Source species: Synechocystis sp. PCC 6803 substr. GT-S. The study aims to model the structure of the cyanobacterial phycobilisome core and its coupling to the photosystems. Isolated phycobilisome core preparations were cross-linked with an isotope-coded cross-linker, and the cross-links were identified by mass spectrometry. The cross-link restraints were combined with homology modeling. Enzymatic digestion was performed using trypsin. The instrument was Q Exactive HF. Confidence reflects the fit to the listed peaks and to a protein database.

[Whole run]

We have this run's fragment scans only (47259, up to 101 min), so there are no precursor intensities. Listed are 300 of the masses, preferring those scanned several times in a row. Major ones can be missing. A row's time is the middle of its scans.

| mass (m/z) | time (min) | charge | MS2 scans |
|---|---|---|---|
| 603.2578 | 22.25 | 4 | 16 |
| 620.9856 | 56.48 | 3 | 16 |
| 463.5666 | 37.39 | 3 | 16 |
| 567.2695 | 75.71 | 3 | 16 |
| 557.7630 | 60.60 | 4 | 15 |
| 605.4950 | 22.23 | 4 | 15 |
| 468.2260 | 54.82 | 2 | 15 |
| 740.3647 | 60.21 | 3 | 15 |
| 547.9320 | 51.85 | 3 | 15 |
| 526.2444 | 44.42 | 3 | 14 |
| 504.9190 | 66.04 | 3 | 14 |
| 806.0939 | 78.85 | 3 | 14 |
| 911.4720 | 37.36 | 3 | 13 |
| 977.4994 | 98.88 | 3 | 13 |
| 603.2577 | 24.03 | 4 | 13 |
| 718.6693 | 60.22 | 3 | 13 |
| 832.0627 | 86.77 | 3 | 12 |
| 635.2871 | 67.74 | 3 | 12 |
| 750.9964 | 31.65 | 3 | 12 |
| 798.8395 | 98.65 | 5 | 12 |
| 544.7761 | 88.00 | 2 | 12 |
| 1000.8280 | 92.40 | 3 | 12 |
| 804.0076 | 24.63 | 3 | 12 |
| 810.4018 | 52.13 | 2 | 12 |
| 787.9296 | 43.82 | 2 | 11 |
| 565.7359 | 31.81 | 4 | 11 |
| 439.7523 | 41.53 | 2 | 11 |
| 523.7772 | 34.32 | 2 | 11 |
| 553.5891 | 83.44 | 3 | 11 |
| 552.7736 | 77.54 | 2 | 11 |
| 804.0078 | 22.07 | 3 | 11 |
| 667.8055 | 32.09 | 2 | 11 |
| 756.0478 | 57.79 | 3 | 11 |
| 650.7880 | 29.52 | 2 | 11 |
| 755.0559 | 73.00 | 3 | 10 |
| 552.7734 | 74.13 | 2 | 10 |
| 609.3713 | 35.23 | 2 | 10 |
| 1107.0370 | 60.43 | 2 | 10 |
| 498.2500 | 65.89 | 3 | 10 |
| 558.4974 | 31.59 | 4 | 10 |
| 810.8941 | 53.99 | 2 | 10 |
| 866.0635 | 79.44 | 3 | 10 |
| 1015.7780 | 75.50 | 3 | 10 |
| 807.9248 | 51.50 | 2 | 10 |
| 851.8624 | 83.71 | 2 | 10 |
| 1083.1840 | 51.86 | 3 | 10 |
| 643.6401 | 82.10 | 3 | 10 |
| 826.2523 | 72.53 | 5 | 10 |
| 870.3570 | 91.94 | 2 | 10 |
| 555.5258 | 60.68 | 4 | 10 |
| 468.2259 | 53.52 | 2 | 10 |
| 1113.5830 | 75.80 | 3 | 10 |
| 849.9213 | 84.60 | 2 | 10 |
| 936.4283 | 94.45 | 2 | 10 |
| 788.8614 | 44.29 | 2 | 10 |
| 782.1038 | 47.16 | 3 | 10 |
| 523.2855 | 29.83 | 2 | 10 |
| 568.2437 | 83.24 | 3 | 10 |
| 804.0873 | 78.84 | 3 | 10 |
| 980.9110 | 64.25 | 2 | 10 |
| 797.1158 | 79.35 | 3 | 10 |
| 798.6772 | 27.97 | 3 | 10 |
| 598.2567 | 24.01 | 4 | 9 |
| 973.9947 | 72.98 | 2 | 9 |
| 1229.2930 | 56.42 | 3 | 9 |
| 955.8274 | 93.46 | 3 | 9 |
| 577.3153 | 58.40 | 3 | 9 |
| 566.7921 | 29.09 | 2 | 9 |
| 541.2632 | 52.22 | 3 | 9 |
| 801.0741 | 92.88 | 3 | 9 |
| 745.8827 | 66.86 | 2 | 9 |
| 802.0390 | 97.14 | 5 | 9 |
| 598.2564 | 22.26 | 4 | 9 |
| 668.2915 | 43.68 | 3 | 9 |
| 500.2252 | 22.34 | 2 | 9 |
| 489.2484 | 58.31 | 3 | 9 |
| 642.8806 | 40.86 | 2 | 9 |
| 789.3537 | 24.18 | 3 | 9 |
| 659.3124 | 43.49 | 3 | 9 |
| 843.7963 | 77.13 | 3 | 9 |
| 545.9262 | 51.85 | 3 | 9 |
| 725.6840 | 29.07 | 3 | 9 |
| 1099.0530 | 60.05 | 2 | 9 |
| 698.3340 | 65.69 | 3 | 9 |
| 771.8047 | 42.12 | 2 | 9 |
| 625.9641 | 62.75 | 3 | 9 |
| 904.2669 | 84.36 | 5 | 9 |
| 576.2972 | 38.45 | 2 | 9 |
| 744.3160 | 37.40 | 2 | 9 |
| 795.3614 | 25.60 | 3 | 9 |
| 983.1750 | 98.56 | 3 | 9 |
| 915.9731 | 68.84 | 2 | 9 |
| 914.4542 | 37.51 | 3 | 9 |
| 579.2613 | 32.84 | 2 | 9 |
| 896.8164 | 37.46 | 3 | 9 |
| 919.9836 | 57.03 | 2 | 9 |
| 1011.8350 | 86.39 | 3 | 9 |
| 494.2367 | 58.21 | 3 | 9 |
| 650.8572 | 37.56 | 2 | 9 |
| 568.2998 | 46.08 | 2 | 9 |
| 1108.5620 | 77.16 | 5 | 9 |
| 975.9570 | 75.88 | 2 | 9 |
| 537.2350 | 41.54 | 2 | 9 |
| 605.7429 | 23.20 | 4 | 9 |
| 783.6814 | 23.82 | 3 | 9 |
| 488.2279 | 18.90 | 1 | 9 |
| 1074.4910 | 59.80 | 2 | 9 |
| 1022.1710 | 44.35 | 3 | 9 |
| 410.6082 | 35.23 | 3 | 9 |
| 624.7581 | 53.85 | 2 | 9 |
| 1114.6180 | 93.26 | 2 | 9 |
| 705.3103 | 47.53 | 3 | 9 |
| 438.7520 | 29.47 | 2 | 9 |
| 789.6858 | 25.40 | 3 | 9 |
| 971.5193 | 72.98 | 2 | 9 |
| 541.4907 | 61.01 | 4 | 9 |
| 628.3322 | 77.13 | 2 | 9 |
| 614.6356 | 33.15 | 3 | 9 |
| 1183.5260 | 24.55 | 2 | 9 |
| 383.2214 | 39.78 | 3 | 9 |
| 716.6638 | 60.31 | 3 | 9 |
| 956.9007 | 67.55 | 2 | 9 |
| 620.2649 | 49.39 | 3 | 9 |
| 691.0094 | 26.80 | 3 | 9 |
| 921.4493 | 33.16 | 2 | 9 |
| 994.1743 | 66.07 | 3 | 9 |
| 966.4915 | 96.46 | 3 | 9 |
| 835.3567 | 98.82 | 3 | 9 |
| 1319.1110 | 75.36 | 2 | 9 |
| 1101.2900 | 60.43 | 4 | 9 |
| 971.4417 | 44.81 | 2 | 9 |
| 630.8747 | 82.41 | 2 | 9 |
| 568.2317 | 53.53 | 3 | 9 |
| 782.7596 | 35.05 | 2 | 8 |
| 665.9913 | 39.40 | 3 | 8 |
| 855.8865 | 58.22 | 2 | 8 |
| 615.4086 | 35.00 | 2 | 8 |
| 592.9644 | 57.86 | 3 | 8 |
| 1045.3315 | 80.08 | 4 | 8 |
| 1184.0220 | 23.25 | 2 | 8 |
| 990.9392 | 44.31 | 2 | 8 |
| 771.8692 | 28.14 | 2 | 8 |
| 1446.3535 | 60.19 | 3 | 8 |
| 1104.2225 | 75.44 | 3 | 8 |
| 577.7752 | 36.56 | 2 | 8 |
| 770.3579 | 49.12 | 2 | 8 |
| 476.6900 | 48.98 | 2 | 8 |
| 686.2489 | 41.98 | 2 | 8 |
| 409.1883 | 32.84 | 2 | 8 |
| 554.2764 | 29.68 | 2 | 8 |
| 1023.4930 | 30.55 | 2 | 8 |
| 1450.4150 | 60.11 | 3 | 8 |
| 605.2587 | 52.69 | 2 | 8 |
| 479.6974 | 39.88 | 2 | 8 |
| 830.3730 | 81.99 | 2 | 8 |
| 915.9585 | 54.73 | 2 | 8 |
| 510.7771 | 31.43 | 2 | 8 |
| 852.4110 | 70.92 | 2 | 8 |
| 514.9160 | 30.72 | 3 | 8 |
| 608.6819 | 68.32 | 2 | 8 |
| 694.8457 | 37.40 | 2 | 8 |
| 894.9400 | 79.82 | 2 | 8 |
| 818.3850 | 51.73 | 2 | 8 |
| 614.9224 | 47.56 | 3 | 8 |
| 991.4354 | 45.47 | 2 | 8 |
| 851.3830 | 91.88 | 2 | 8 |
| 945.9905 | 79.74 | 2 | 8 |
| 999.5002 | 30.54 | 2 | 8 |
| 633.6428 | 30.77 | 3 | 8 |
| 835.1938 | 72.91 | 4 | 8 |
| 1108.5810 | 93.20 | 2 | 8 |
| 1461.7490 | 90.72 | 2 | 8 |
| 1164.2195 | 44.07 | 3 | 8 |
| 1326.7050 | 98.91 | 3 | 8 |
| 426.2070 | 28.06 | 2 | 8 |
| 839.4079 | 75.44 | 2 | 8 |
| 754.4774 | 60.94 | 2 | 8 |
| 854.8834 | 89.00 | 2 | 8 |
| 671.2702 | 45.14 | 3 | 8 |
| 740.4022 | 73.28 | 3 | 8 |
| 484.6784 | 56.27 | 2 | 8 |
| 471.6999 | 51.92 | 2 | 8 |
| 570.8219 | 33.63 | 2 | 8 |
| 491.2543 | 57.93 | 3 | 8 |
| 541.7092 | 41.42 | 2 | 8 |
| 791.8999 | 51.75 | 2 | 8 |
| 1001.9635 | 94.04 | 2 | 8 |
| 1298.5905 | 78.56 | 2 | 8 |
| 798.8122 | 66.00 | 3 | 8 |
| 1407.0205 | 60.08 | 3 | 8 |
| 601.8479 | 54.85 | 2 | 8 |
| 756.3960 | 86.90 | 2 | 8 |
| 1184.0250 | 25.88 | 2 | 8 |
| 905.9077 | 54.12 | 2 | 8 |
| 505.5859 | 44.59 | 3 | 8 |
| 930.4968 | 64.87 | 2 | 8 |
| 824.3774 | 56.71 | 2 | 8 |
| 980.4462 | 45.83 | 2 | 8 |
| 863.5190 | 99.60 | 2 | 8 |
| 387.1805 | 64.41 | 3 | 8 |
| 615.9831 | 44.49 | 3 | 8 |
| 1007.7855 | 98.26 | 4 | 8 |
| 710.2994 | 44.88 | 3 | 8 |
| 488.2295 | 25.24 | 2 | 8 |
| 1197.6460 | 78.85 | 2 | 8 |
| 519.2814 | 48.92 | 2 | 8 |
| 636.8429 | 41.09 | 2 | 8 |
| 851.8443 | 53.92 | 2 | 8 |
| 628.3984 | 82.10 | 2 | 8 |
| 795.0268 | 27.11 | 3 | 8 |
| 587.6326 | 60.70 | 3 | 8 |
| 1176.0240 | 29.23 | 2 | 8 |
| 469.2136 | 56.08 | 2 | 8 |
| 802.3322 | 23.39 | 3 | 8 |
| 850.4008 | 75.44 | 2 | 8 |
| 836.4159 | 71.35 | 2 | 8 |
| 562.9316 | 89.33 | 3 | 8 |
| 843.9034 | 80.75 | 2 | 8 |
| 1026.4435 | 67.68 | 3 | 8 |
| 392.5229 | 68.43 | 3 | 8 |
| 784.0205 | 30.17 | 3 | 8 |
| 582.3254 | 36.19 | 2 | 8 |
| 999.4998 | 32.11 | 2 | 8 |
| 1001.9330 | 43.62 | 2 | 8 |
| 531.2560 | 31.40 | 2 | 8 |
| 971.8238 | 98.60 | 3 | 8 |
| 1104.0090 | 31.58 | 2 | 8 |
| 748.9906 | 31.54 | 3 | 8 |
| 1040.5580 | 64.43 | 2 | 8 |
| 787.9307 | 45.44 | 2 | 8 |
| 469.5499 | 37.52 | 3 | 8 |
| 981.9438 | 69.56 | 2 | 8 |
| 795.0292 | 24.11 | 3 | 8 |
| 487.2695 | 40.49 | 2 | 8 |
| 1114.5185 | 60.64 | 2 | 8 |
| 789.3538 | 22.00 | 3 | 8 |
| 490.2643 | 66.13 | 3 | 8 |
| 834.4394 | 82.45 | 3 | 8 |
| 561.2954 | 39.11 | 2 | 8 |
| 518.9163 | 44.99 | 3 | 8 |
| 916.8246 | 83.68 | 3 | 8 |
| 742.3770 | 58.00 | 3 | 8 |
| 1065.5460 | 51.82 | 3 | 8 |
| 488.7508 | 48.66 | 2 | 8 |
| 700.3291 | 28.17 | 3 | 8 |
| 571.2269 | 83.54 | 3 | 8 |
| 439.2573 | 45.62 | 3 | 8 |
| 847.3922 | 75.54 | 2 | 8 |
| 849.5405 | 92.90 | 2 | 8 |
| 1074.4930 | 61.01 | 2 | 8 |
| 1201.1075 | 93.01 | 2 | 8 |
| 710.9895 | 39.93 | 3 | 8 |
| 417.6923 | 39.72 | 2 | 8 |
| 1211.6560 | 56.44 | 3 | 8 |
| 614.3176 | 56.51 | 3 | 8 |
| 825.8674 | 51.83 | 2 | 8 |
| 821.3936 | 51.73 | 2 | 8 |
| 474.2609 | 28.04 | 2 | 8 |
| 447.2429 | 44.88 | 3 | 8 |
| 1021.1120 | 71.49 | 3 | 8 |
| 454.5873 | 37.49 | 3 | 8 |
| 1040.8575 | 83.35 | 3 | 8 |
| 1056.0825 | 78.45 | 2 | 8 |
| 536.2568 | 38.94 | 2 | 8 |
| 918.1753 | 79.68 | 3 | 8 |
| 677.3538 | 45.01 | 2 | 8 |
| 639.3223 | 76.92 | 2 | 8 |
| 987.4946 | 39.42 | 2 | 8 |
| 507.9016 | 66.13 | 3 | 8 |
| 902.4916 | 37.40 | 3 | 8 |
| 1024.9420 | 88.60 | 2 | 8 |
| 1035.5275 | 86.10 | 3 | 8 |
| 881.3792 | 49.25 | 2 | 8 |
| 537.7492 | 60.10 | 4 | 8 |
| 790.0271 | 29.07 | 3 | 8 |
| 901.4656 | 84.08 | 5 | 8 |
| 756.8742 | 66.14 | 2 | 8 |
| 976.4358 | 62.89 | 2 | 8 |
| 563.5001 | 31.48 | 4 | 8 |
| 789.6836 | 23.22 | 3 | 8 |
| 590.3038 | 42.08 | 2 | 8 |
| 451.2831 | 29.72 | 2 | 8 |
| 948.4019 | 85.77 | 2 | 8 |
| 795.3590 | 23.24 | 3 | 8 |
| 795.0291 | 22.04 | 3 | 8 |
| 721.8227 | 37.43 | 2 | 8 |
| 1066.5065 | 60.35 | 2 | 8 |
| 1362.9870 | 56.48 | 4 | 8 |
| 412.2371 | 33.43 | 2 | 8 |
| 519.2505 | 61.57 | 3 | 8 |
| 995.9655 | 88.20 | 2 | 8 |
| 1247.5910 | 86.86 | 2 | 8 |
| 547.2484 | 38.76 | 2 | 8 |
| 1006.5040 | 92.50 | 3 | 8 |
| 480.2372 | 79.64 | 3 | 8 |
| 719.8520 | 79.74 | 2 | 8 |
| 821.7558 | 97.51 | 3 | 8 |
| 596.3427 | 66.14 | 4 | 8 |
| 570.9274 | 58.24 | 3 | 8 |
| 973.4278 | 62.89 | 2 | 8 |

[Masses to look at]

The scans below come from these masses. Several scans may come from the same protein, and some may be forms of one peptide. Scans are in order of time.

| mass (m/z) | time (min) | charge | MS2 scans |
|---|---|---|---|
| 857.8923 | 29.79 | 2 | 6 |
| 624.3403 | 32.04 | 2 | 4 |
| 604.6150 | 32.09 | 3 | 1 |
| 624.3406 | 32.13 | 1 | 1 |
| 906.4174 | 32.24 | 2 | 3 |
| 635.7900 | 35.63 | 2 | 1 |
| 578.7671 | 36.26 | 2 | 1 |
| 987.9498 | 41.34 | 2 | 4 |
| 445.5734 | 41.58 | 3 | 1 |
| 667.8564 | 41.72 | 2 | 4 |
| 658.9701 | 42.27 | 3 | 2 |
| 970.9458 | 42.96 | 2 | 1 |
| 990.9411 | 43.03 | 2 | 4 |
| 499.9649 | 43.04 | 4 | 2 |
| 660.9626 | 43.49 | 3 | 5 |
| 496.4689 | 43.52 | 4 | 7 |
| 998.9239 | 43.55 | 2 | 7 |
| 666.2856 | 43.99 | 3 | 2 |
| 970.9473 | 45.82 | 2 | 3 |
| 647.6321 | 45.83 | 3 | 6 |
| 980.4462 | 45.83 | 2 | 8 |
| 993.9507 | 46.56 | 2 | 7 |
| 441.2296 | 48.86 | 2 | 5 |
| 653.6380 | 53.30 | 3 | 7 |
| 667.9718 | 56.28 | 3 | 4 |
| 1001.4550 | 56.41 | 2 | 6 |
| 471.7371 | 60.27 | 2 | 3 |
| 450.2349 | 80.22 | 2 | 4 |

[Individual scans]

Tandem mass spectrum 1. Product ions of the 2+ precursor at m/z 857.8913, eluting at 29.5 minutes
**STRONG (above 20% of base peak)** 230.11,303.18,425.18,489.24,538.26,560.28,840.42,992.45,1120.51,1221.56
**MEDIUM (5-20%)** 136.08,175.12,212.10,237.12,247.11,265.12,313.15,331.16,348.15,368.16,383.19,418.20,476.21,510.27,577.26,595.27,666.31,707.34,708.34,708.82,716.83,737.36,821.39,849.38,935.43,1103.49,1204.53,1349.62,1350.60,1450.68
Candidate peptides:
1. YTTQTQGNNFAADQR (99%)
Interpreted peaks: 136.08 -> imm. Y | 175.12 -> y1+ | 212.10 -> internal-TQ-H2O | 230.11 -> internal-TQ | 237.12 -> a2+ | 247.11 -> b2-H2O+ | 265.12 -> b2+ | 303.18 -> y2+ | 313.15 -> internal-TTQ-H2O | 331.16 -> internal-TTQ | 348.15 -> b3-H2O+ | 418.20 -> y3+ | 476.21 -> b4-H2O+ | 489.24 -> y4+ | 560.28 -> y5+ | 577.26 -> b5-H2O+ | 595.27 -> b5+ | 666.31 -> y12-H2O++ | 707.34 -> y6+ | 716.83 -> y13-H2O++ | 821.39 -> y7+ | 849.38 -> prec-NH3++ | 935.43 -> y8+ | 992.45 -> y9+ | 1103.49 -> y10-NH3+ | 1120.51 -> y10+ | 1204.53 -> y11-NH3+ | 1221.56 -> y11+ | 1349.62 -> y12+

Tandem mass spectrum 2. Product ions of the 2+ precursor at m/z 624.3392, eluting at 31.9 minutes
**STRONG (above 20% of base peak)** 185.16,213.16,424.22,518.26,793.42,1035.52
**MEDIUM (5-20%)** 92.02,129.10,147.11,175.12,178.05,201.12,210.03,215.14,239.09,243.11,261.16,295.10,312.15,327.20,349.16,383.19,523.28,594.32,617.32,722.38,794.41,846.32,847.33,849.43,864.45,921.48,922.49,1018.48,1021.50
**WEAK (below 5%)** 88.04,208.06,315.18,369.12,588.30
Candidate peptides:
1. LVNGAAQAVYNK (99%)
Interpreted peaks: 129.10 -> y1-H2O+ | 147.11 -> y1+ | 185.16 -> a2+ | 213.16 -> b2+ | 243.11 -> internal-NGA | 261.16 -> y2+ | 327.20 -> b3+ | 424.22 -> y3+ | 518.26 -> y10++ | 523.28 -> y4+ | 594.32 -> y5+ | 722.38 -> y6+ | 793.42 -> y7+ | 864.45 -> y8+ | 921.48 -> y9+ | 922.49 -> y9+ iso1 | 1018.48 -> y10-NH3+ | 1035.52 -> y10+

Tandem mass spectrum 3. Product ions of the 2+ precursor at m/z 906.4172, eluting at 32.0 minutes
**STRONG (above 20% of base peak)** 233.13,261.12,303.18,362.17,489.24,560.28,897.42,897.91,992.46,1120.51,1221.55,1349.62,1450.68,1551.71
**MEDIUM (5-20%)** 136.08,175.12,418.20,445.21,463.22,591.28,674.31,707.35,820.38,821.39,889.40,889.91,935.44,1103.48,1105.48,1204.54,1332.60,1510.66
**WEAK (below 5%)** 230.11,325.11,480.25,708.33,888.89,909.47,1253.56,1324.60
Against scan 1, the neutral mass is about 97.05 Da heavier. Shared peaks include that scan's y4+, y5+, y6+, y7+, y9+, y10+, y11+ and y12+. Moved by the same mass: that scan's b2+ to 362.17 (b3+ here).
Candidate peptides:
1. PYTTQTQGNNFAADQR (99%)
Interpreted peaks: 136.08 -> imm. Y | 175.12 -> y1+ | 230.11 -> internal-TQ | 233.13 -> a2+ | 261.12 -> b2+ | 303.18 -> y2+ | 362.17 -> b3+ | 418.20 -> y3+ | 445.21 -> b4-H2O+ | 463.22 -> b4+ | 489.24 -> y4+ | 560.28 -> y5+ | 591.28 -> b5+ | 674.31 -> b6-H2O+ | 707.35 -> y6+ | 820.38 -> b7+ | 821.39 -> y7+ | 897.42 -> prec-H2O++ | 897.91 -> prec-NH3++ | 992.46 -> y9+ | 1103.48 -> y10-NH3+ | 1105.48 -> b10+ | 1120.51 -> y10+ | 1204.54 -> y11-NH3+ | 1221.55 -> y11+ | 1332.60 -> y12-NH3+ | 1349.62 -> y12+ | 1450.68 -> y13+ | 1551.71 -> y14+

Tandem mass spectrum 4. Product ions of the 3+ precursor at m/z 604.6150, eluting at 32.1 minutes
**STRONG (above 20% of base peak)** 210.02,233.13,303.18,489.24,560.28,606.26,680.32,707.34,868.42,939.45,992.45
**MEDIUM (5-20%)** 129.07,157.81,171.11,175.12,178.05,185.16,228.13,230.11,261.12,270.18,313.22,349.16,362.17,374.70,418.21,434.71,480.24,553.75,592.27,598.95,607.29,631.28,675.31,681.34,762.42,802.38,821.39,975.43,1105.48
The same neutral mass as scan 3, at another charge and at about the same time. Recurring here: scan 3's y1+, y2+, y3+, y4+, y5+, y6+, y7+ and y9+.
Candidate peptides:
1. PYTTQTQGNNFAADQR (99%)
Interpreted peaks: 175.12 -> y1+ | 230.11 -> internal-TQ | 233.13 -> a2+ | 261.12 -> b2+ | 303.18 -> y2+ | 362.17 -> b3+ | 418.21 -> y3+ | 489.24 -> y4+ | 560.28 -> y5+ | 675.31 -> y12++ | 707.34 -> y6+ | 802.38 -> b7-H2O+ | 821.39 -> y7+ | 975.43 -> y9-NH3+ | 992.45 -> y9+ | 1105.48 -> b10+

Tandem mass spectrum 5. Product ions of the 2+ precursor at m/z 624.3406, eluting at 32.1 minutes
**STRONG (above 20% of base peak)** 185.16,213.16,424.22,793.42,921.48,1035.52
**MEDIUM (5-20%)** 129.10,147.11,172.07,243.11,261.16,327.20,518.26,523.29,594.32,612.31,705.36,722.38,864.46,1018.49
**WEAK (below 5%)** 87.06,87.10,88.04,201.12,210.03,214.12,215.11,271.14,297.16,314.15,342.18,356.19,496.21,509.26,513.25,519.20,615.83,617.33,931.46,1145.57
Same precursor as scan 2 and at about the same time. Recurring here: scan 2's y4+, y5+, y6+, y7+, y8+, y9+, y10+ and y10++.
Candidate peptides:
1. LVNGAAQAVYNK (99%)
Interpreted peaks: 87.06 -> imm. N | 129.10 -> y1-H2O+ | 147.11 -> y1+ | 172.07 -> internal-NG | 185.16 -> a2+ | 213.16 -> b2+ | 214.12 -> internal-VN | 243.11 -> internal-NGA | 261.16 -> y2+ | 271.14 -> internal-VNG | 314.15 -> internal-NGAA | 327.20 -> b3+ | 342.18 -> internal-VNGA | 424.22 -> y3+ | 518.26 -> y10++ | 523.29 -> y4+ | 594.32 -> y5+ | 615.83 -> prec-NH3++ | 705.36 -> y6-NH3+ | 722.38 -> y6+ | 793.42 -> y7+ | 864.46 -> y8+ | 921.48 -> y9+ | 1018.49 -> y10-NH3+ | 1035.52 -> y10+

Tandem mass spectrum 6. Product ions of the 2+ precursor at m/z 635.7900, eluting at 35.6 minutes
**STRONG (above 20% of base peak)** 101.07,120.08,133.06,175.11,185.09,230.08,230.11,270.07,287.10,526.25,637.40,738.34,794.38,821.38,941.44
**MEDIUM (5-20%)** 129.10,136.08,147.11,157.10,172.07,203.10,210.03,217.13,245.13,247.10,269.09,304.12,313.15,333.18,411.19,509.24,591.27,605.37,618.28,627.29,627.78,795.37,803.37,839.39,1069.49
Candidate peptides:
1. FPYTTQTQGNN (99%)
Interpreted peaks: 101.07 -> imm. Q | 120.08 -> imm. F | 133.06 -> y1+ | 136.08 -> imm. Y | 217.13 -> a2+ | 230.08 -> y2-NH3+ | 245.13 -> b2+ | 247.10 -> y2+ | 287.10 -> y3-NH3+ | 304.12 -> y3+ | 509.24 -> b4+ | 738.34 -> b6+ | 821.38 -> b7-H2O+ | 839.39 -> b7+

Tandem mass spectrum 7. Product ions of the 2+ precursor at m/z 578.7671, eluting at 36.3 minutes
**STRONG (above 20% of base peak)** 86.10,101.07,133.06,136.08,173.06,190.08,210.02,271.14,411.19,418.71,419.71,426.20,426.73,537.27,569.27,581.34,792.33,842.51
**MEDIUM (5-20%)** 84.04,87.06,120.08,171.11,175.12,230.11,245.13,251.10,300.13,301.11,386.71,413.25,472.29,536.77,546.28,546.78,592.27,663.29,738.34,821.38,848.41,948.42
Against scan 6, the neutral mass is about 114.05 Da lighter. Recurring here: scan 6's b2+, b6+ and y1+. Shifted by that mass: scan 6's y3+ to 190.08 (y2+ here).
Candidate peptides:
1. FPYTTQTQGN (90%)
Interpreted peaks: 84.04 -> imm. Q-NH3 | 87.06 -> imm. N | 101.07 -> imm. Q | 120.08 -> imm. F | 133.06 -> y1+ | 136.08 -> imm. Y | 173.06 -> y2-NH3+ | 190.08 -> y2+ | 245.13 -> b2+ | 300.13 -> y3-H2O+ | 301.11 -> y3-NH3+ | 592.27 -> b5-H2O+ | 738.34 -> b6+ | 821.38 -> b7-H2O+

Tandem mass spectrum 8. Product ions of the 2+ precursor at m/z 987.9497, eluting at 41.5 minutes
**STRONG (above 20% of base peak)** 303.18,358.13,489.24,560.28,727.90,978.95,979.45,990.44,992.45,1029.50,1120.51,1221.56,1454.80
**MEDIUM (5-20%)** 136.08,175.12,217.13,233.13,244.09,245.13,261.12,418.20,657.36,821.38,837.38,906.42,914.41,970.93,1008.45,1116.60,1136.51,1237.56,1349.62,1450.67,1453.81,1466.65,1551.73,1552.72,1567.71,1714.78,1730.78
Relative to scan 4, this peptide measures about 163.06 Da heavier. Recurring here: that scan's y1+, y2+, y3+, y4+, y5+, y7+ and y9+.
Candidate peptides:
1. FP(ox)YTTQTQGNNFAADQR (65%)
Interpreted peaks: 136.08 -> imm. Y | 175.12 -> y1+ | 233.13 -> a2+ | 244.09 -> internal-DQ | 261.12 -> b2+ | 303.18 -> y2+ | 418.20 -> y3+ | 489.24 -> y4+ | 560.28 -> y5+ | 821.38 -> y7+ | 837.38 -> b7-H2O+ | 914.41 -> y16++ | 978.95 -> prec-H2O++ | 979.45 -> prec-NH3++ | 992.45 -> y9+ | 1120.51 -> y10+ | 1136.51 -> b10-H2O+ | 1221.56 -> y11+ | 1349.62 -> y12+ | 1450.67 -> y13+ | 1551.73 -> y14+ | 1552.72 -> y14+ iso1 | 1714.78 -> y15+

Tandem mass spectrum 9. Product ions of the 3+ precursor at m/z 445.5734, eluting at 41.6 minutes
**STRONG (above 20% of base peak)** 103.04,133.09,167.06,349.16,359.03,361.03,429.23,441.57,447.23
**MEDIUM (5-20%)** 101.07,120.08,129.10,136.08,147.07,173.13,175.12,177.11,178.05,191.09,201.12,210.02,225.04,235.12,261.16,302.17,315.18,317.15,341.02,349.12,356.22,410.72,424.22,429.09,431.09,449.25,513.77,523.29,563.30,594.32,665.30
Compared with scan 5, the neutral mass is about 87.03 Da heavier. Shared peaks include that scan's y2+, y3+, y4+ and y5+.
Candidate peptides:
1. SLVNGAAQAVYNK (90%)
Interpreted peaks: 101.07 -> imm. Q | 129.10 -> y1-H2O+ | 136.08 -> imm. Y | 173.13 -> a2+ | 201.12 -> b2+ | 261.16 -> y2+ | 424.22 -> y3+ | 523.29 -> y4+ | 594.32 -> y5+

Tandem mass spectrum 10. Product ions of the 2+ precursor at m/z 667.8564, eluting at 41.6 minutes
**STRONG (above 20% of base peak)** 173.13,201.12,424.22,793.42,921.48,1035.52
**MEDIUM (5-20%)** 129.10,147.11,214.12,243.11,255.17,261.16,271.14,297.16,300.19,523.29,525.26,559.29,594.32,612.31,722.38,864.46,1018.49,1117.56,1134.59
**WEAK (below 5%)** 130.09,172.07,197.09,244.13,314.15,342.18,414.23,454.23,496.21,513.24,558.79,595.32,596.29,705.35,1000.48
The same neutral mass as scan 9, at another charge and at about the same time. Shared peaks include that scan's b2+, y2+, y3+, y4+ and y5+.
Candidate peptides:
1. SLVNGAAQAVYNK (99%)
Interpreted peaks: 129.10 -> y1-H2O+ | 130.09 -> y1-NH3+ | 147.11 -> y1+ | 172.07 -> internal-NG | 173.13 -> a2+ | 201.12 -> b2+ | 214.12 -> internal-VN | 243.11 -> internal-NGA | 244.13 -> y2-NH3+ | 261.16 -> y2+ | 271.14 -> internal-VNG | 300.19 -> b3+ | 314.15 -> internal-NGAA | 342.18 -> internal-VNGA | 414.23 -> b4+ | 424.22 -> y3+ | 454.23 -> b5-NH3+ | 523.29 -> y4+ | 525.26 -> b6-NH3+ | 594.32 -> y5+ | 595.32 -> b7-H2O+ | 705.35 -> y6-NH3+ | 722.38 -> y6+ | 793.42 -> y7+ | 864.46 -> y8+ | 921.48 -> y9+ | 1018.49 -> y10-NH3+ | 1035.52 -> y10+ | 1117.56 -> y11-NH3+ | 1134.59 -> y11+

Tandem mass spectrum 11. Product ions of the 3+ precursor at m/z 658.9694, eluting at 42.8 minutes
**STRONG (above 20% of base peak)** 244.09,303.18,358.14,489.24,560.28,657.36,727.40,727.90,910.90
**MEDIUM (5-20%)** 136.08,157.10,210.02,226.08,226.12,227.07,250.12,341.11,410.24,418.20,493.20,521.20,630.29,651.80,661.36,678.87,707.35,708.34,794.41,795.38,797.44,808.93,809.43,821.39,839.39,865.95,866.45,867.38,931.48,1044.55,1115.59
Candidate peptides:
1. FP(ox)YTTQTQGNNFAADQR (30%)
Interpreted peaks: 136.08 -> imm. Y | 303.18 -> y2+ | 418.20 -> y3+ | 489.24 -> y4+ | 560.28 -> y5+ | 707.35 -> y6+ | 821.39 -> y7+

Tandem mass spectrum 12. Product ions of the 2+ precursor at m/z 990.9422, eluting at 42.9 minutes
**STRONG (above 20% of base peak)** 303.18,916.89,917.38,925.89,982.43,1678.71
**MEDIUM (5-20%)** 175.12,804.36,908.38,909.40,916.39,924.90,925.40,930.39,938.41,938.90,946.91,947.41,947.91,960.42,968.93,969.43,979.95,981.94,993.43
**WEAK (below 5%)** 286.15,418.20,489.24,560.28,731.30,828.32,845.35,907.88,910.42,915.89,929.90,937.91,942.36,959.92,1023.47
Candidate peptides: unidentified

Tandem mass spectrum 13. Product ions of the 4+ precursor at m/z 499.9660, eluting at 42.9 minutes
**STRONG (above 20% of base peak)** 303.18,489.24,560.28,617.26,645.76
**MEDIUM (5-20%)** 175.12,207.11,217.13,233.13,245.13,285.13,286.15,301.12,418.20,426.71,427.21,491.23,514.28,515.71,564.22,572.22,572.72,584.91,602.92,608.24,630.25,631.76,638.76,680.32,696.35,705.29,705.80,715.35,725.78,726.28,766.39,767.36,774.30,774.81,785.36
Candidate peptides: no reliable match

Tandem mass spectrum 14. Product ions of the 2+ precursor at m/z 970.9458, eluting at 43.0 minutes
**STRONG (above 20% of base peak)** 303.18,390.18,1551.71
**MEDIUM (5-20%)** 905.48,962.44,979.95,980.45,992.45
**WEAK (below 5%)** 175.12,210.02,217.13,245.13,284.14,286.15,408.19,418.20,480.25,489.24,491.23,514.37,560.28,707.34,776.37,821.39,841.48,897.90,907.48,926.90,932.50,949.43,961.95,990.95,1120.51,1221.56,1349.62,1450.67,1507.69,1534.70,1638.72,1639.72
Relative to scan 4, this peptide measures about 129.05 Da heavier. Recurring here: that scan's y1+, y2+, y3+, y4+, y5+, y6+ and y9+. Moved by the same mass: scan 4's b3+ to 491.23 (b4+ here).
Candidate peptides:
1. FPYT(-h2o)TQTQGNNFAADQR (75%)
Interpreted peaks: 175.12 -> y1+ | 217.13 -> a2+ | 245.13 -> b2+ | 286.15 -> y2-NH3+ | 303.18 -> y2+ | 390.18 -> b3-H2O+ | 408.19 -> b3+ | 418.20 -> y3+ | 489.24 -> y4+ | 491.23 -> b4+ | 560.28 -> y5+ | 707.34 -> y6+ | 821.39 -> b7+ | 949.43 -> b8+ | 961.95 -> prec-H2O++ | 962.44 -> prec-NH3++ | 992.45 -> y9+ | 1120.51 -> b10+ | 1221.56 -> y11+ | 1349.62 -> y12+ | 1450.67 -> y13+ | 1638.72 -> b15+ | 1639.72 -> b15+ iso1

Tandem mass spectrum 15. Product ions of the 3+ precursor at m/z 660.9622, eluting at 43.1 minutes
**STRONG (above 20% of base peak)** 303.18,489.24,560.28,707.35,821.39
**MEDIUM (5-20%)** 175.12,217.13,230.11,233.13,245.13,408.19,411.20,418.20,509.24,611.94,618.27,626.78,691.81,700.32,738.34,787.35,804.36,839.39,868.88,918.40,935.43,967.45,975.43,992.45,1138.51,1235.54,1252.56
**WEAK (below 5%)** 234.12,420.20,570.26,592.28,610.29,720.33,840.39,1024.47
Candidate peptides: not identified

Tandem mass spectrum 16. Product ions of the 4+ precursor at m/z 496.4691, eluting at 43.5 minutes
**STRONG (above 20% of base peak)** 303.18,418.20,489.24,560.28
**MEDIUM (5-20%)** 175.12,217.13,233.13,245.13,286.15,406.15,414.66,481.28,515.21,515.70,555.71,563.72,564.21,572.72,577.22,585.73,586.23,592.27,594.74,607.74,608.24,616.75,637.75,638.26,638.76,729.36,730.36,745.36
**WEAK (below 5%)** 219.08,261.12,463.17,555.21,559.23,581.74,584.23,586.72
Candidate peptides: not identified

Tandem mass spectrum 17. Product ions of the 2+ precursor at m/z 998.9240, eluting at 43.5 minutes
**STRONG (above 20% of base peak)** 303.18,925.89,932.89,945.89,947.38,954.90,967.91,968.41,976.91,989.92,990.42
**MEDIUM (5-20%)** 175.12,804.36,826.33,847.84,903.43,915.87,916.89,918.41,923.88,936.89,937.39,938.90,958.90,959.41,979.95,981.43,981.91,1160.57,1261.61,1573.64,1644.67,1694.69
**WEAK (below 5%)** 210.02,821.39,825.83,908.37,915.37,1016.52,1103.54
Candidate peptides: unknown

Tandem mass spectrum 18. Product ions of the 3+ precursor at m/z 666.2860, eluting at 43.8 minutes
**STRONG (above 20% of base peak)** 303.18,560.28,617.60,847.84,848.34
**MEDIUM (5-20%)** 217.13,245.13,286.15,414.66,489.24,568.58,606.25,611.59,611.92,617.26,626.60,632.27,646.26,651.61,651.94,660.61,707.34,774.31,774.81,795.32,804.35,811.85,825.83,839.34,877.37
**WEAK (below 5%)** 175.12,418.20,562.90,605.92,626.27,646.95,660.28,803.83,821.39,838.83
Candidate peptides: none found

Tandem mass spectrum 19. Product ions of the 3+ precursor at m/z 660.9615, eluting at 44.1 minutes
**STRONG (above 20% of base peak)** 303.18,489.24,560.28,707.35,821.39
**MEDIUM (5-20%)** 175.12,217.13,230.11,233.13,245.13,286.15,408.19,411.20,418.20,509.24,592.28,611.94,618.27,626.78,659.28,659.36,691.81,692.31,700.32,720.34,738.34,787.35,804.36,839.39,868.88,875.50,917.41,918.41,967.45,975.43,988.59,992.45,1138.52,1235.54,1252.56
Candidate peptides: no confident match

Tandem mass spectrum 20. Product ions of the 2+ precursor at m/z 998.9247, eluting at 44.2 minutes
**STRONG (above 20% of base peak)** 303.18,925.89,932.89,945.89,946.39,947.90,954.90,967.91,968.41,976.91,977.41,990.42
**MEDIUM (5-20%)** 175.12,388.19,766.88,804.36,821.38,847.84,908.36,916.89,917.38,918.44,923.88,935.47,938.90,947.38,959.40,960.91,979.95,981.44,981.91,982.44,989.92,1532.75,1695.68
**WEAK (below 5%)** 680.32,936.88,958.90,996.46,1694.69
Candidate peptides: unknown

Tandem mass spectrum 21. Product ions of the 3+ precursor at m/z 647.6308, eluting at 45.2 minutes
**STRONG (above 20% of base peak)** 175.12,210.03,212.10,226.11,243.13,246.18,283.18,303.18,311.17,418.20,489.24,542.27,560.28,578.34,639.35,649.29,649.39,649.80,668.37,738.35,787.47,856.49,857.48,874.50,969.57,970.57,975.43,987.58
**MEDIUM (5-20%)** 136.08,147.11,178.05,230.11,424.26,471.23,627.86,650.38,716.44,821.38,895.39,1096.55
Candidate peptides:
1. FPYTTQT(-h2o)QGNNFAADQR (25%)
2. FPYTT(-h2o)QTQGNNFAADQR (5%)
3. FPYT(-h2o)TQTQGNNFAADQR (5%)
The doubt is over which residue is modified.
Interpreted peaks, assuming the first: 136.08 -> imm. Y | 175.12 -> y1+ | 303.18 -> y2+ | 418.20 -> y3+ | 471.23 -> y4-H2O+ | 489.24 -> y4+ | 542.27 -> y5-H2O+ | 560.28 -> y5+ | 738.35 -> b6+ | 821.38 -> b7+ | 975.43 -> y9-NH3+

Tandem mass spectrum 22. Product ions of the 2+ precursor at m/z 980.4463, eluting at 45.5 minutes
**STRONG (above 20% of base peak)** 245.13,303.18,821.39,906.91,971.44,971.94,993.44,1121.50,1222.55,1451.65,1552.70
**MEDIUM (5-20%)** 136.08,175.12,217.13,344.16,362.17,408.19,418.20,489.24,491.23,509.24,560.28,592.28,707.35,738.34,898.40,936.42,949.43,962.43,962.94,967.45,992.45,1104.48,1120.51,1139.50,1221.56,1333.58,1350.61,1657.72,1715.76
Against scan 4, this peptide measures about 148.05 Da heavier. The peaks in common include scan 4's y1+, y2+, y3+, y4+, y5+, y6+ and y7+.
Candidate peptides:
1. FPYTTQTQGN(deam)NFAADQR (98%)
Interpreted peaks: 136.08 -> imm. Y | 175.12 -> y1+ | 217.13 -> a2+ | 245.13 -> b2+ | 303.18 -> y2+ | 344.16 -> internal-PYT-H2O | 362.17 -> internal-PYT | 408.19 -> b3+ | 418.20 -> y3+ | 489.24 -> y4+ | 491.23 -> b4-H2O+ | 509.24 -> b4+ | 560.28 -> y5+ | 592.28 -> b5-H2O+ | 707.35 -> y6+ | 738.34 -> b6+ | 821.39 -> y7+ | 898.40 -> y16-NH3++ | 906.91 -> y16++ | 936.42 -> y8+ | 949.43 -> b8-H2O+ | 967.45 -> b8+ | 971.44 -> prec-H2O++ | 971.94 -> prec-NH3++ | 993.44 -> y9+ | 1104.48 -> y10-NH3+ | 1121.50 -> y10+ | 1139.50 -> b10+ | 1222.55 -> y11+ | 1333.58 -> y12-NH3+ | 1350.61 -> y12+ | 1451.65 -> y13+ | 1552.70 -> y14+ | 1657.72 -> b15+ | 1715.76 -> y15+

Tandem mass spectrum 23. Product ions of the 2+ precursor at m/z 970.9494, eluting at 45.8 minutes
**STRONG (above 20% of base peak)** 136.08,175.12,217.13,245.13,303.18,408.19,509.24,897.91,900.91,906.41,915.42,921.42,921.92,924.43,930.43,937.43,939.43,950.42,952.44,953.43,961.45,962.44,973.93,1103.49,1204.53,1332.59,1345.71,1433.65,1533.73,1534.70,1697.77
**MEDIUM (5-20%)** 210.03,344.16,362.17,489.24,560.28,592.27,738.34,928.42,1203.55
Against scan 22, the neutral mass is about 18.99 Da lighter. Shared peaks include that scan's b2+, b3+, b4+, b6+, y1+, y2+, y4+ and y5+. Moved by the same mass: that scan's y11+ to 1203.55, y14+ to 1533.73.
Candidate peptides:
1. FPYTTQT(-h2o)QGNNFAADQR (75%)
2. FPYTT(-h2o)QTQGNNFAADQR (5%)
The doubt is over which residue is modified.
Interpreted peaks, assuming the first: 136.08 -> imm. Y | 175.12 -> y1+ | 217.13 -> a2+ | 245.13 -> b2+ | 303.18 -> y2+ | 344.16 -> internal-PYT-H2O | 362.17 -> internal-PYT | 408.19 -> b3+ | 489.24 -> y4+ | 509.24 -> b4+ | 560.28 -> y5+ | 592.27 -> b5-H2O+ | 738.34 -> b6+ | 962.44 -> prec-NH3++ | 1103.49 -> b10-NH3+ | 1203.55 -> y11+ | 1533.73 -> y14+

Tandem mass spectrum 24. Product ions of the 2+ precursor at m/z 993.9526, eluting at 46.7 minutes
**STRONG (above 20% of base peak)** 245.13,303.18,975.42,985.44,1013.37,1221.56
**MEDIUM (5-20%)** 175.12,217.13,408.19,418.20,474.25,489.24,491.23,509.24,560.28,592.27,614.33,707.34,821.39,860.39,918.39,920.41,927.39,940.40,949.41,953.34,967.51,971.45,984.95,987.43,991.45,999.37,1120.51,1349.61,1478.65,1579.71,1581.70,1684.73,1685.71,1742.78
Against scan 22, the neutral mass is about 27.01 Da heavier. Shared peaks include that scan's b4+, y1+, y2+, y3+, y4+, y5+, y6+ and y7+. Moved by the same mass, divided by the ion's charge: scan 22's b15+ to 1684.73, y13+ to 1478.65, y14+ to 1579.71, y15+ to 1742.78, y16++ to 920.41.
Candidate peptides:
1. FPYTT(fo)QTQGNNFAADQR (90%)
Interpreted peaks: 175.12 -> y1+ | 217.13 -> a2+ | 245.13 -> b2+ | 303.18 -> y2+ | 408.19 -> b3+ | 418.20 -> y3+ | 489.24 -> y4+ | 491.23 -> b4-H2O+ | 509.24 -> b4+ | 560.28 -> y5+ | 707.34 -> y6+ | 821.39 -> y7+ | 920.41 -> y16++ | 975.42 -> y9-NH3+ | 984.95 -> prec-H2O++ | 985.44 -> prec-NH3++ | 1120.51 -> y10+ | 1221.56 -> y11+ | 1349.61 -> y12+ | 1478.65 -> y13+ | 1579.71 -> y14+ | 1684.73 -> b15+ | 1742.78 -> y15+

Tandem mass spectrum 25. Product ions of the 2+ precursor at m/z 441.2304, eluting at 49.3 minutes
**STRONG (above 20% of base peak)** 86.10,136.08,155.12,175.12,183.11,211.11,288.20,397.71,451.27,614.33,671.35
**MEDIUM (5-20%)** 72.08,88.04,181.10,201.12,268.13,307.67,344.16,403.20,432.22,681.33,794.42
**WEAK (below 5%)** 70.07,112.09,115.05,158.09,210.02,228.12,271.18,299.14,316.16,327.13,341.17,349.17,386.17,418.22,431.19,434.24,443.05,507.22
Candidate peptides:
1. D(-h2o)IGYYLR (90%)
Interpreted peaks: 86.10 -> imm. L/I | 112.09 -> imm. R-NH3 | 136.08 -> imm. Y | 158.09 -> y1-NH3+ | 175.12 -> y1+ | 183.11 -> a2+ | 211.11 -> b2+ | 268.13 -> b3+ | 271.18 -> y2-NH3+ | 288.20 -> y2+ | 299.14 -> internal-YY-CO | 307.67 -> y4++ | 327.13 -> internal-YY | 403.20 -> a4+ | 431.19 -> b4+ | 432.22 -> prec-H2O++ | 434.24 -> y3-NH3+ | 451.27 -> y3+ | 614.33 -> y4+ | 671.35 -> y5+

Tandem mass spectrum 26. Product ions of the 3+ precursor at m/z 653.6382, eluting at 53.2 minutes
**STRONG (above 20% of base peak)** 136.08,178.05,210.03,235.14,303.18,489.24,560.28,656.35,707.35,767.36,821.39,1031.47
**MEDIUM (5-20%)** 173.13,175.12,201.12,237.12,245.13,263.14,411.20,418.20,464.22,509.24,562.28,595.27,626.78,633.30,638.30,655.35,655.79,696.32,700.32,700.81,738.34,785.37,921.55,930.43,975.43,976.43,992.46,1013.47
Against scan 22, the neutral mass is about 0.99 Da lighter. Shared peaks include scan 22's b6+, y1+, y2+, y3+, y4+, y5+, y6+ and y7+. Shifted by that mass: that scan's y9+ to 992.46.
Candidate peptides:
1. FPYTTQTQGNNFAADQR (99%)
Interpreted peaks: 136.08 -> imm. Y | 175.12 -> y1+ | 245.13 -> b2+ | 303.18 -> y2+ | 411.20 -> y7++ | 418.20 -> y3+ | 489.24 -> y4+ | 509.24 -> b4+ | 560.28 -> y5+ | 707.35 -> y6+ | 738.34 -> b6+ | 767.36 -> y14-H2O++ | 821.39 -> y7+ | 975.43 -> y9-NH3+ | 976.43 -> y9-NH3+ iso1 | 992.46 -> y9+

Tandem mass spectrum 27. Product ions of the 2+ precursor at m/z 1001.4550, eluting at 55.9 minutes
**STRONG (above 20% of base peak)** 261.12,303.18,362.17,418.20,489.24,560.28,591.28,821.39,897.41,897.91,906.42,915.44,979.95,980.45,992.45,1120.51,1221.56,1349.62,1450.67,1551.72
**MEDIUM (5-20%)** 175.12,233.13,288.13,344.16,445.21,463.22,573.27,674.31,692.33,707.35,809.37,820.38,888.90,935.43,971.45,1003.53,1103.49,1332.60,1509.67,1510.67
Against scan 26, the neutral mass is about 43.00 Da heavier. The peaks in common include scan 26's y1+, y2+, y3+, y4+, y5+, y6+, y7+ and y9+. Moved by the same mass: scan 26's b2+ to 288.13.
Candidate peptides:
1. (carb)-FPYTTQTQGNNFAADQR (85%)
Interpreted peaks: 175.12 -> y1+ | 233.13 -> internal-PY-CO | 261.12 -> internal-PY | 288.13 -> b2+ | 303.18 -> y2+ | 344.16 -> internal-PYT-H2O | 362.17 -> internal-PYT | 418.20 -> y3+ | 463.22 -> internal-PYTT | 489.24 -> y4+ | 560.28 -> y5+ | 591.28 -> internal-PYTTQ | 692.33 -> internal-PYTTQT | 707.35 -> y6+ | 821.39 -> y7+ | 897.41 -> y16-H2O++ | 897.91 -> y16-NH3++ | 906.42 -> y16++ | 935.43 -> y8+ | 992.45 -> y9+ | 1103.49 -> y10-NH3+ | 1120.51 -> y10+ | 1221.56 -> y11+ | 1332.60 -> y12-NH3+ | 1349.62 -> y12+ | 1450.67 -> y13+ | 1551.72 -> y14+

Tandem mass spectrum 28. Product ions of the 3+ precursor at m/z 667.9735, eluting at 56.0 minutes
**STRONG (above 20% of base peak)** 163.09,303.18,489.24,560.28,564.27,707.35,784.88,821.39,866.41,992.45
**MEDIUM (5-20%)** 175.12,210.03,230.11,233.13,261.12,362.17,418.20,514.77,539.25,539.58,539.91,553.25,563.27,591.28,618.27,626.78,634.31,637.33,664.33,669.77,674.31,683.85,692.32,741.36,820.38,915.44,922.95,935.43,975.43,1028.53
The same neutral mass as scan 27, in a different charge state and at about the same time. Recurring here: scan 27's y2+, y3+, y4+, y5+, y6+, y7+, y8+ and y9+.
Candidate peptides:
1. (carb)-FPYTTQTQGNNFAADQR (85%)
Interpreted peaks: 163.09 -> a1+ | 175.12 -> y1+ | 230.11 -> internal-TQ | 233.13 -> internal-PY-CO | 261.12 -> internal-PY | 303.18 -> y2+ | 362.17 -> internal-PYT | 418.20 -> y3+ | 489.24 -> y4+ | 560.28 -> y5+ | 591.28 -> internal-PYTTQ | 692.32 -> internal-PYTTQT | 707.35 -> y6+ | 821.39 -> y7+ | 935.43 -> y8+ | 975.43 -> y9-NH3+ | 992.45 -> y9+

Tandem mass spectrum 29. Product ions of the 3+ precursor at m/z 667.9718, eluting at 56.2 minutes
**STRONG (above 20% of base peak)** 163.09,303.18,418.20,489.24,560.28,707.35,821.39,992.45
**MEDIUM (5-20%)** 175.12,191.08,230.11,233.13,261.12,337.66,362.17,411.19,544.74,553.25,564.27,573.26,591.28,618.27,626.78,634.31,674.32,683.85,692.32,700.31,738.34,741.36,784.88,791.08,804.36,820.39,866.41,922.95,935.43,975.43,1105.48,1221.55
Same neutral mass as scan 27, in a different charge state and at about the same time. Shared peaks include scan 27's y2+, y3+, y4+, y5+, y6+, y7+, y8+ and y9+.
Candidate peptides:
1. (carb)-FPYTTQTQGNNFAADQR (85%)
Interpreted peaks: 163.09 -> a1+ | 175.12 -> y1+ | 191.08 -> b1+ | 230.11 -> internal-TQ | 233.13 -> internal-PY-CO | 261.12 -> internal-PY | 303.18 -> y2+ | 362.17 -> internal-PYT | 418.20 -> y3+ | 489.24 -> y4+ | 560.28 -> y5+ | 591.28 -> internal-PYTTQ | 707.35 -> y6+ | 804.36 -> y7-NH3+ | 821.39 -> y7+ | 935.43 -> y8+ | 975.43 -> y9-NH3+ | 992.45 -> y9+

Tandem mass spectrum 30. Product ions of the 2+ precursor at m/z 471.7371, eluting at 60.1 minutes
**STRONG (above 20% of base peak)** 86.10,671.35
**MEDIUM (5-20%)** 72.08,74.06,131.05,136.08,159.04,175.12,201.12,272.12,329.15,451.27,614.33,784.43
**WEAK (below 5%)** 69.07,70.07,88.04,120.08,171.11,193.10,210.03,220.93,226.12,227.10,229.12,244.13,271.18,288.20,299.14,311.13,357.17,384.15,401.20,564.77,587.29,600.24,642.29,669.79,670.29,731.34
Against scan 25, the neutral mass is about 61.01 Da heavier. The peaks in common include scan 25's y1+, y2+, y3+, y4+ and y5+. Moved by the same mass: that scan's b2+ to 272.12, b3+ to 329.15.
Candidate peptides:
1. (carb)-DIGYYLR (90%)
Interpreted peaks: 86.10 -> imm. L/I | 88.04 -> imm. D | 131.05 -> a1+ | 136.08 -> imm. Y | 159.04 -> b1+ | 171.11 -> internal-IG | 175.12 -> y1+ | 244.13 -> a2+ | 271.18 -> y2-NH3+ | 272.12 -> b2+ | 288.20 -> y2+ | 311.13 -> b3-H2O+ | 329.15 -> b3+ | 384.15 -> internal-GYY | 451.27 -> y3+ | 614.33 -> y4+ | 671.35 -> y5+ | 784.43 -> y6+

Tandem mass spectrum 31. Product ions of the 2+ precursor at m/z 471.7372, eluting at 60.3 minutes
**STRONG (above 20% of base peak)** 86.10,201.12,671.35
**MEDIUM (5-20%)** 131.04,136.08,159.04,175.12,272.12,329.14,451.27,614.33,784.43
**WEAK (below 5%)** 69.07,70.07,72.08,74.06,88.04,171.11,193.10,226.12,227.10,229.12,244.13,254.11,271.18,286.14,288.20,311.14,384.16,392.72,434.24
Same precursor as scan 30 and at about the same time. Recurring here: that scan's b2+, b3+, y1+, y2+, y3+, y4+, y5+ and y6+.
Candidate peptides:
1. (carb)-DIGYYLR (85%)
Interpreted peaks: 86.10 -> imm. L/I | 88.04 -> imm. D | 131.04 -> a1+ | 136.08 -> imm. Y | 159.04 -> b1+ | 171.11 -> internal-IG | 175.12 -> y1+ | 244.13 -> a2+ | 254.11 -> b2-H2O+ | 271.18 -> y2-NH3+ | 272.12 -> b2+ | 288.20 -> y2+ | 311.14 -> b3-H2O+ | 329.14 -> b3+ | 384.16 -> internal-GYY | 392.72 -> y6++ | 434.24 -> y3-NH3+ | 451.27 -> y3+ | 614.33 -> y4+ | 671.35 -> y5+ | 784.43 -> y6+

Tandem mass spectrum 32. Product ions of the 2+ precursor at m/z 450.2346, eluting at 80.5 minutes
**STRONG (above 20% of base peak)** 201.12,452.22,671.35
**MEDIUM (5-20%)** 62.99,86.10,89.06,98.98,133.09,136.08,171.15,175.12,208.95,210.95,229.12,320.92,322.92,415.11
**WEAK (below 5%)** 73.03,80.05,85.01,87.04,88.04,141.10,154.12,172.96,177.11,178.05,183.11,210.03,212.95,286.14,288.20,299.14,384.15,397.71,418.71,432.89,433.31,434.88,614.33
Relative to scan 25, this peptide measures about 18.01 Da heavier. The peaks in common include scan 25's y1+, y2+, y4+ and y5+. Shifted by that mass: that scan's b2+ to 229.12, b3+ to 286.14.
Candidate peptides:
1. DIGYYLR (85%)
Interpreted peaks: 86.10 -> imm. L/I | 88.04 -> a1+ | 136.08 -> imm. Y | 175.12 -> y1+ | 201.12 -> a2+ | 229.12 -> b2+ | 286.14 -> b3+ | 288.20 -> y2+ | 384.15 -> internal-GYY | 614.33 -> y4+ | 671.35 -> y5+

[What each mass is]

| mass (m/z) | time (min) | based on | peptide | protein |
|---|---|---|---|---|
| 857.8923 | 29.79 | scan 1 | YTTQTQGNNFAADQR | cpcA |
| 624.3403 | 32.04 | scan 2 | LVNGAAQAVYNK | cpcA |
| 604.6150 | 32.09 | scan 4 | PYTTQTQGNNFAADQR | cpcA |
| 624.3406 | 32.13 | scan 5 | LVNGAAQAVYNK | cpcA |
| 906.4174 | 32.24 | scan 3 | PYTTQTQGNNFAADQR | cpcA |
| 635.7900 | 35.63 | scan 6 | FPYTTQTQGNN | cpcA |
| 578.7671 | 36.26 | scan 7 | FPYTTQTQGN | cpcA |
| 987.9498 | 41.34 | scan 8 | FP(ox)YTTQTQGNNFAADQR (uncertain) | cpcA, if the peptide is right |
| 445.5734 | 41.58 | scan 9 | SLVNGAAQAVYNK | cpcA |
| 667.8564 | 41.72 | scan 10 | SLVNGAAQAVYNK | cpcA |
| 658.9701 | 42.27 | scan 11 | FP(ox)YTTQTQGNNFAADQR (only a guess) | cpcA, if the peptide is right |
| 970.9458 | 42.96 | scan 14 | FPYT(-h2o)TQTQGNNFAADQR (uncertain) | cpcA, if the peptide is right |
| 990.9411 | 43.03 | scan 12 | unlabelled | - |
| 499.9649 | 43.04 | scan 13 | unlabelled | - |
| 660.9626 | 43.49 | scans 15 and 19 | unlabelled | - |
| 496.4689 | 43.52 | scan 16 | unlabelled | - |
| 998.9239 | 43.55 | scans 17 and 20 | unlabelled | - |
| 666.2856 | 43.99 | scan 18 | unlabelled | - |
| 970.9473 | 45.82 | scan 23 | FPYTTQT(-h2o)QGNNFAADQR (site uncertain) | cpcA |
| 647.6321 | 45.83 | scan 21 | FPYTTQT(-h2o)QGNNFAADQR (only a guess) | cpcA, if the peptide is right |
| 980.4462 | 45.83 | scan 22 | FPYTTQTQGN(deam)NFAADQR | cpcA |
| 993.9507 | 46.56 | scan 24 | FPYTT(fo)QTQGNNFAADQR | cpcA |
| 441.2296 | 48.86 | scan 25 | D(-h2o)IGYYLR | cpcA |
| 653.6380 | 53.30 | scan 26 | FPYTTQTQGNNFAADQR | cpcA |
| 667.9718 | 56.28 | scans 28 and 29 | (carb)-FPYTTQTQGNNFAADQR | cpcA |
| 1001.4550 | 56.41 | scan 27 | (carb)-FPYTTQTQGNNFAADQR | cpcA |
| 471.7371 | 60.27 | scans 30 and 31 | (carb)-DIGYYLR | cpcA |
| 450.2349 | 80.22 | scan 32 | DIGYYLR | cpcA |

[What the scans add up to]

- Scans 1, 2, 3, 4, 5, 6, 7, 9, 10, 22, 23, 24, 25, 26, 27, 28, 29, 30, 31 and 32: 8 peptides of C-phycocyanin alpha subunit (cpcA, Q54715). These scans cover residues 50-79 and 87-93 of its 162 residues. Scans 8, 11, 14 and 21 may belong here too.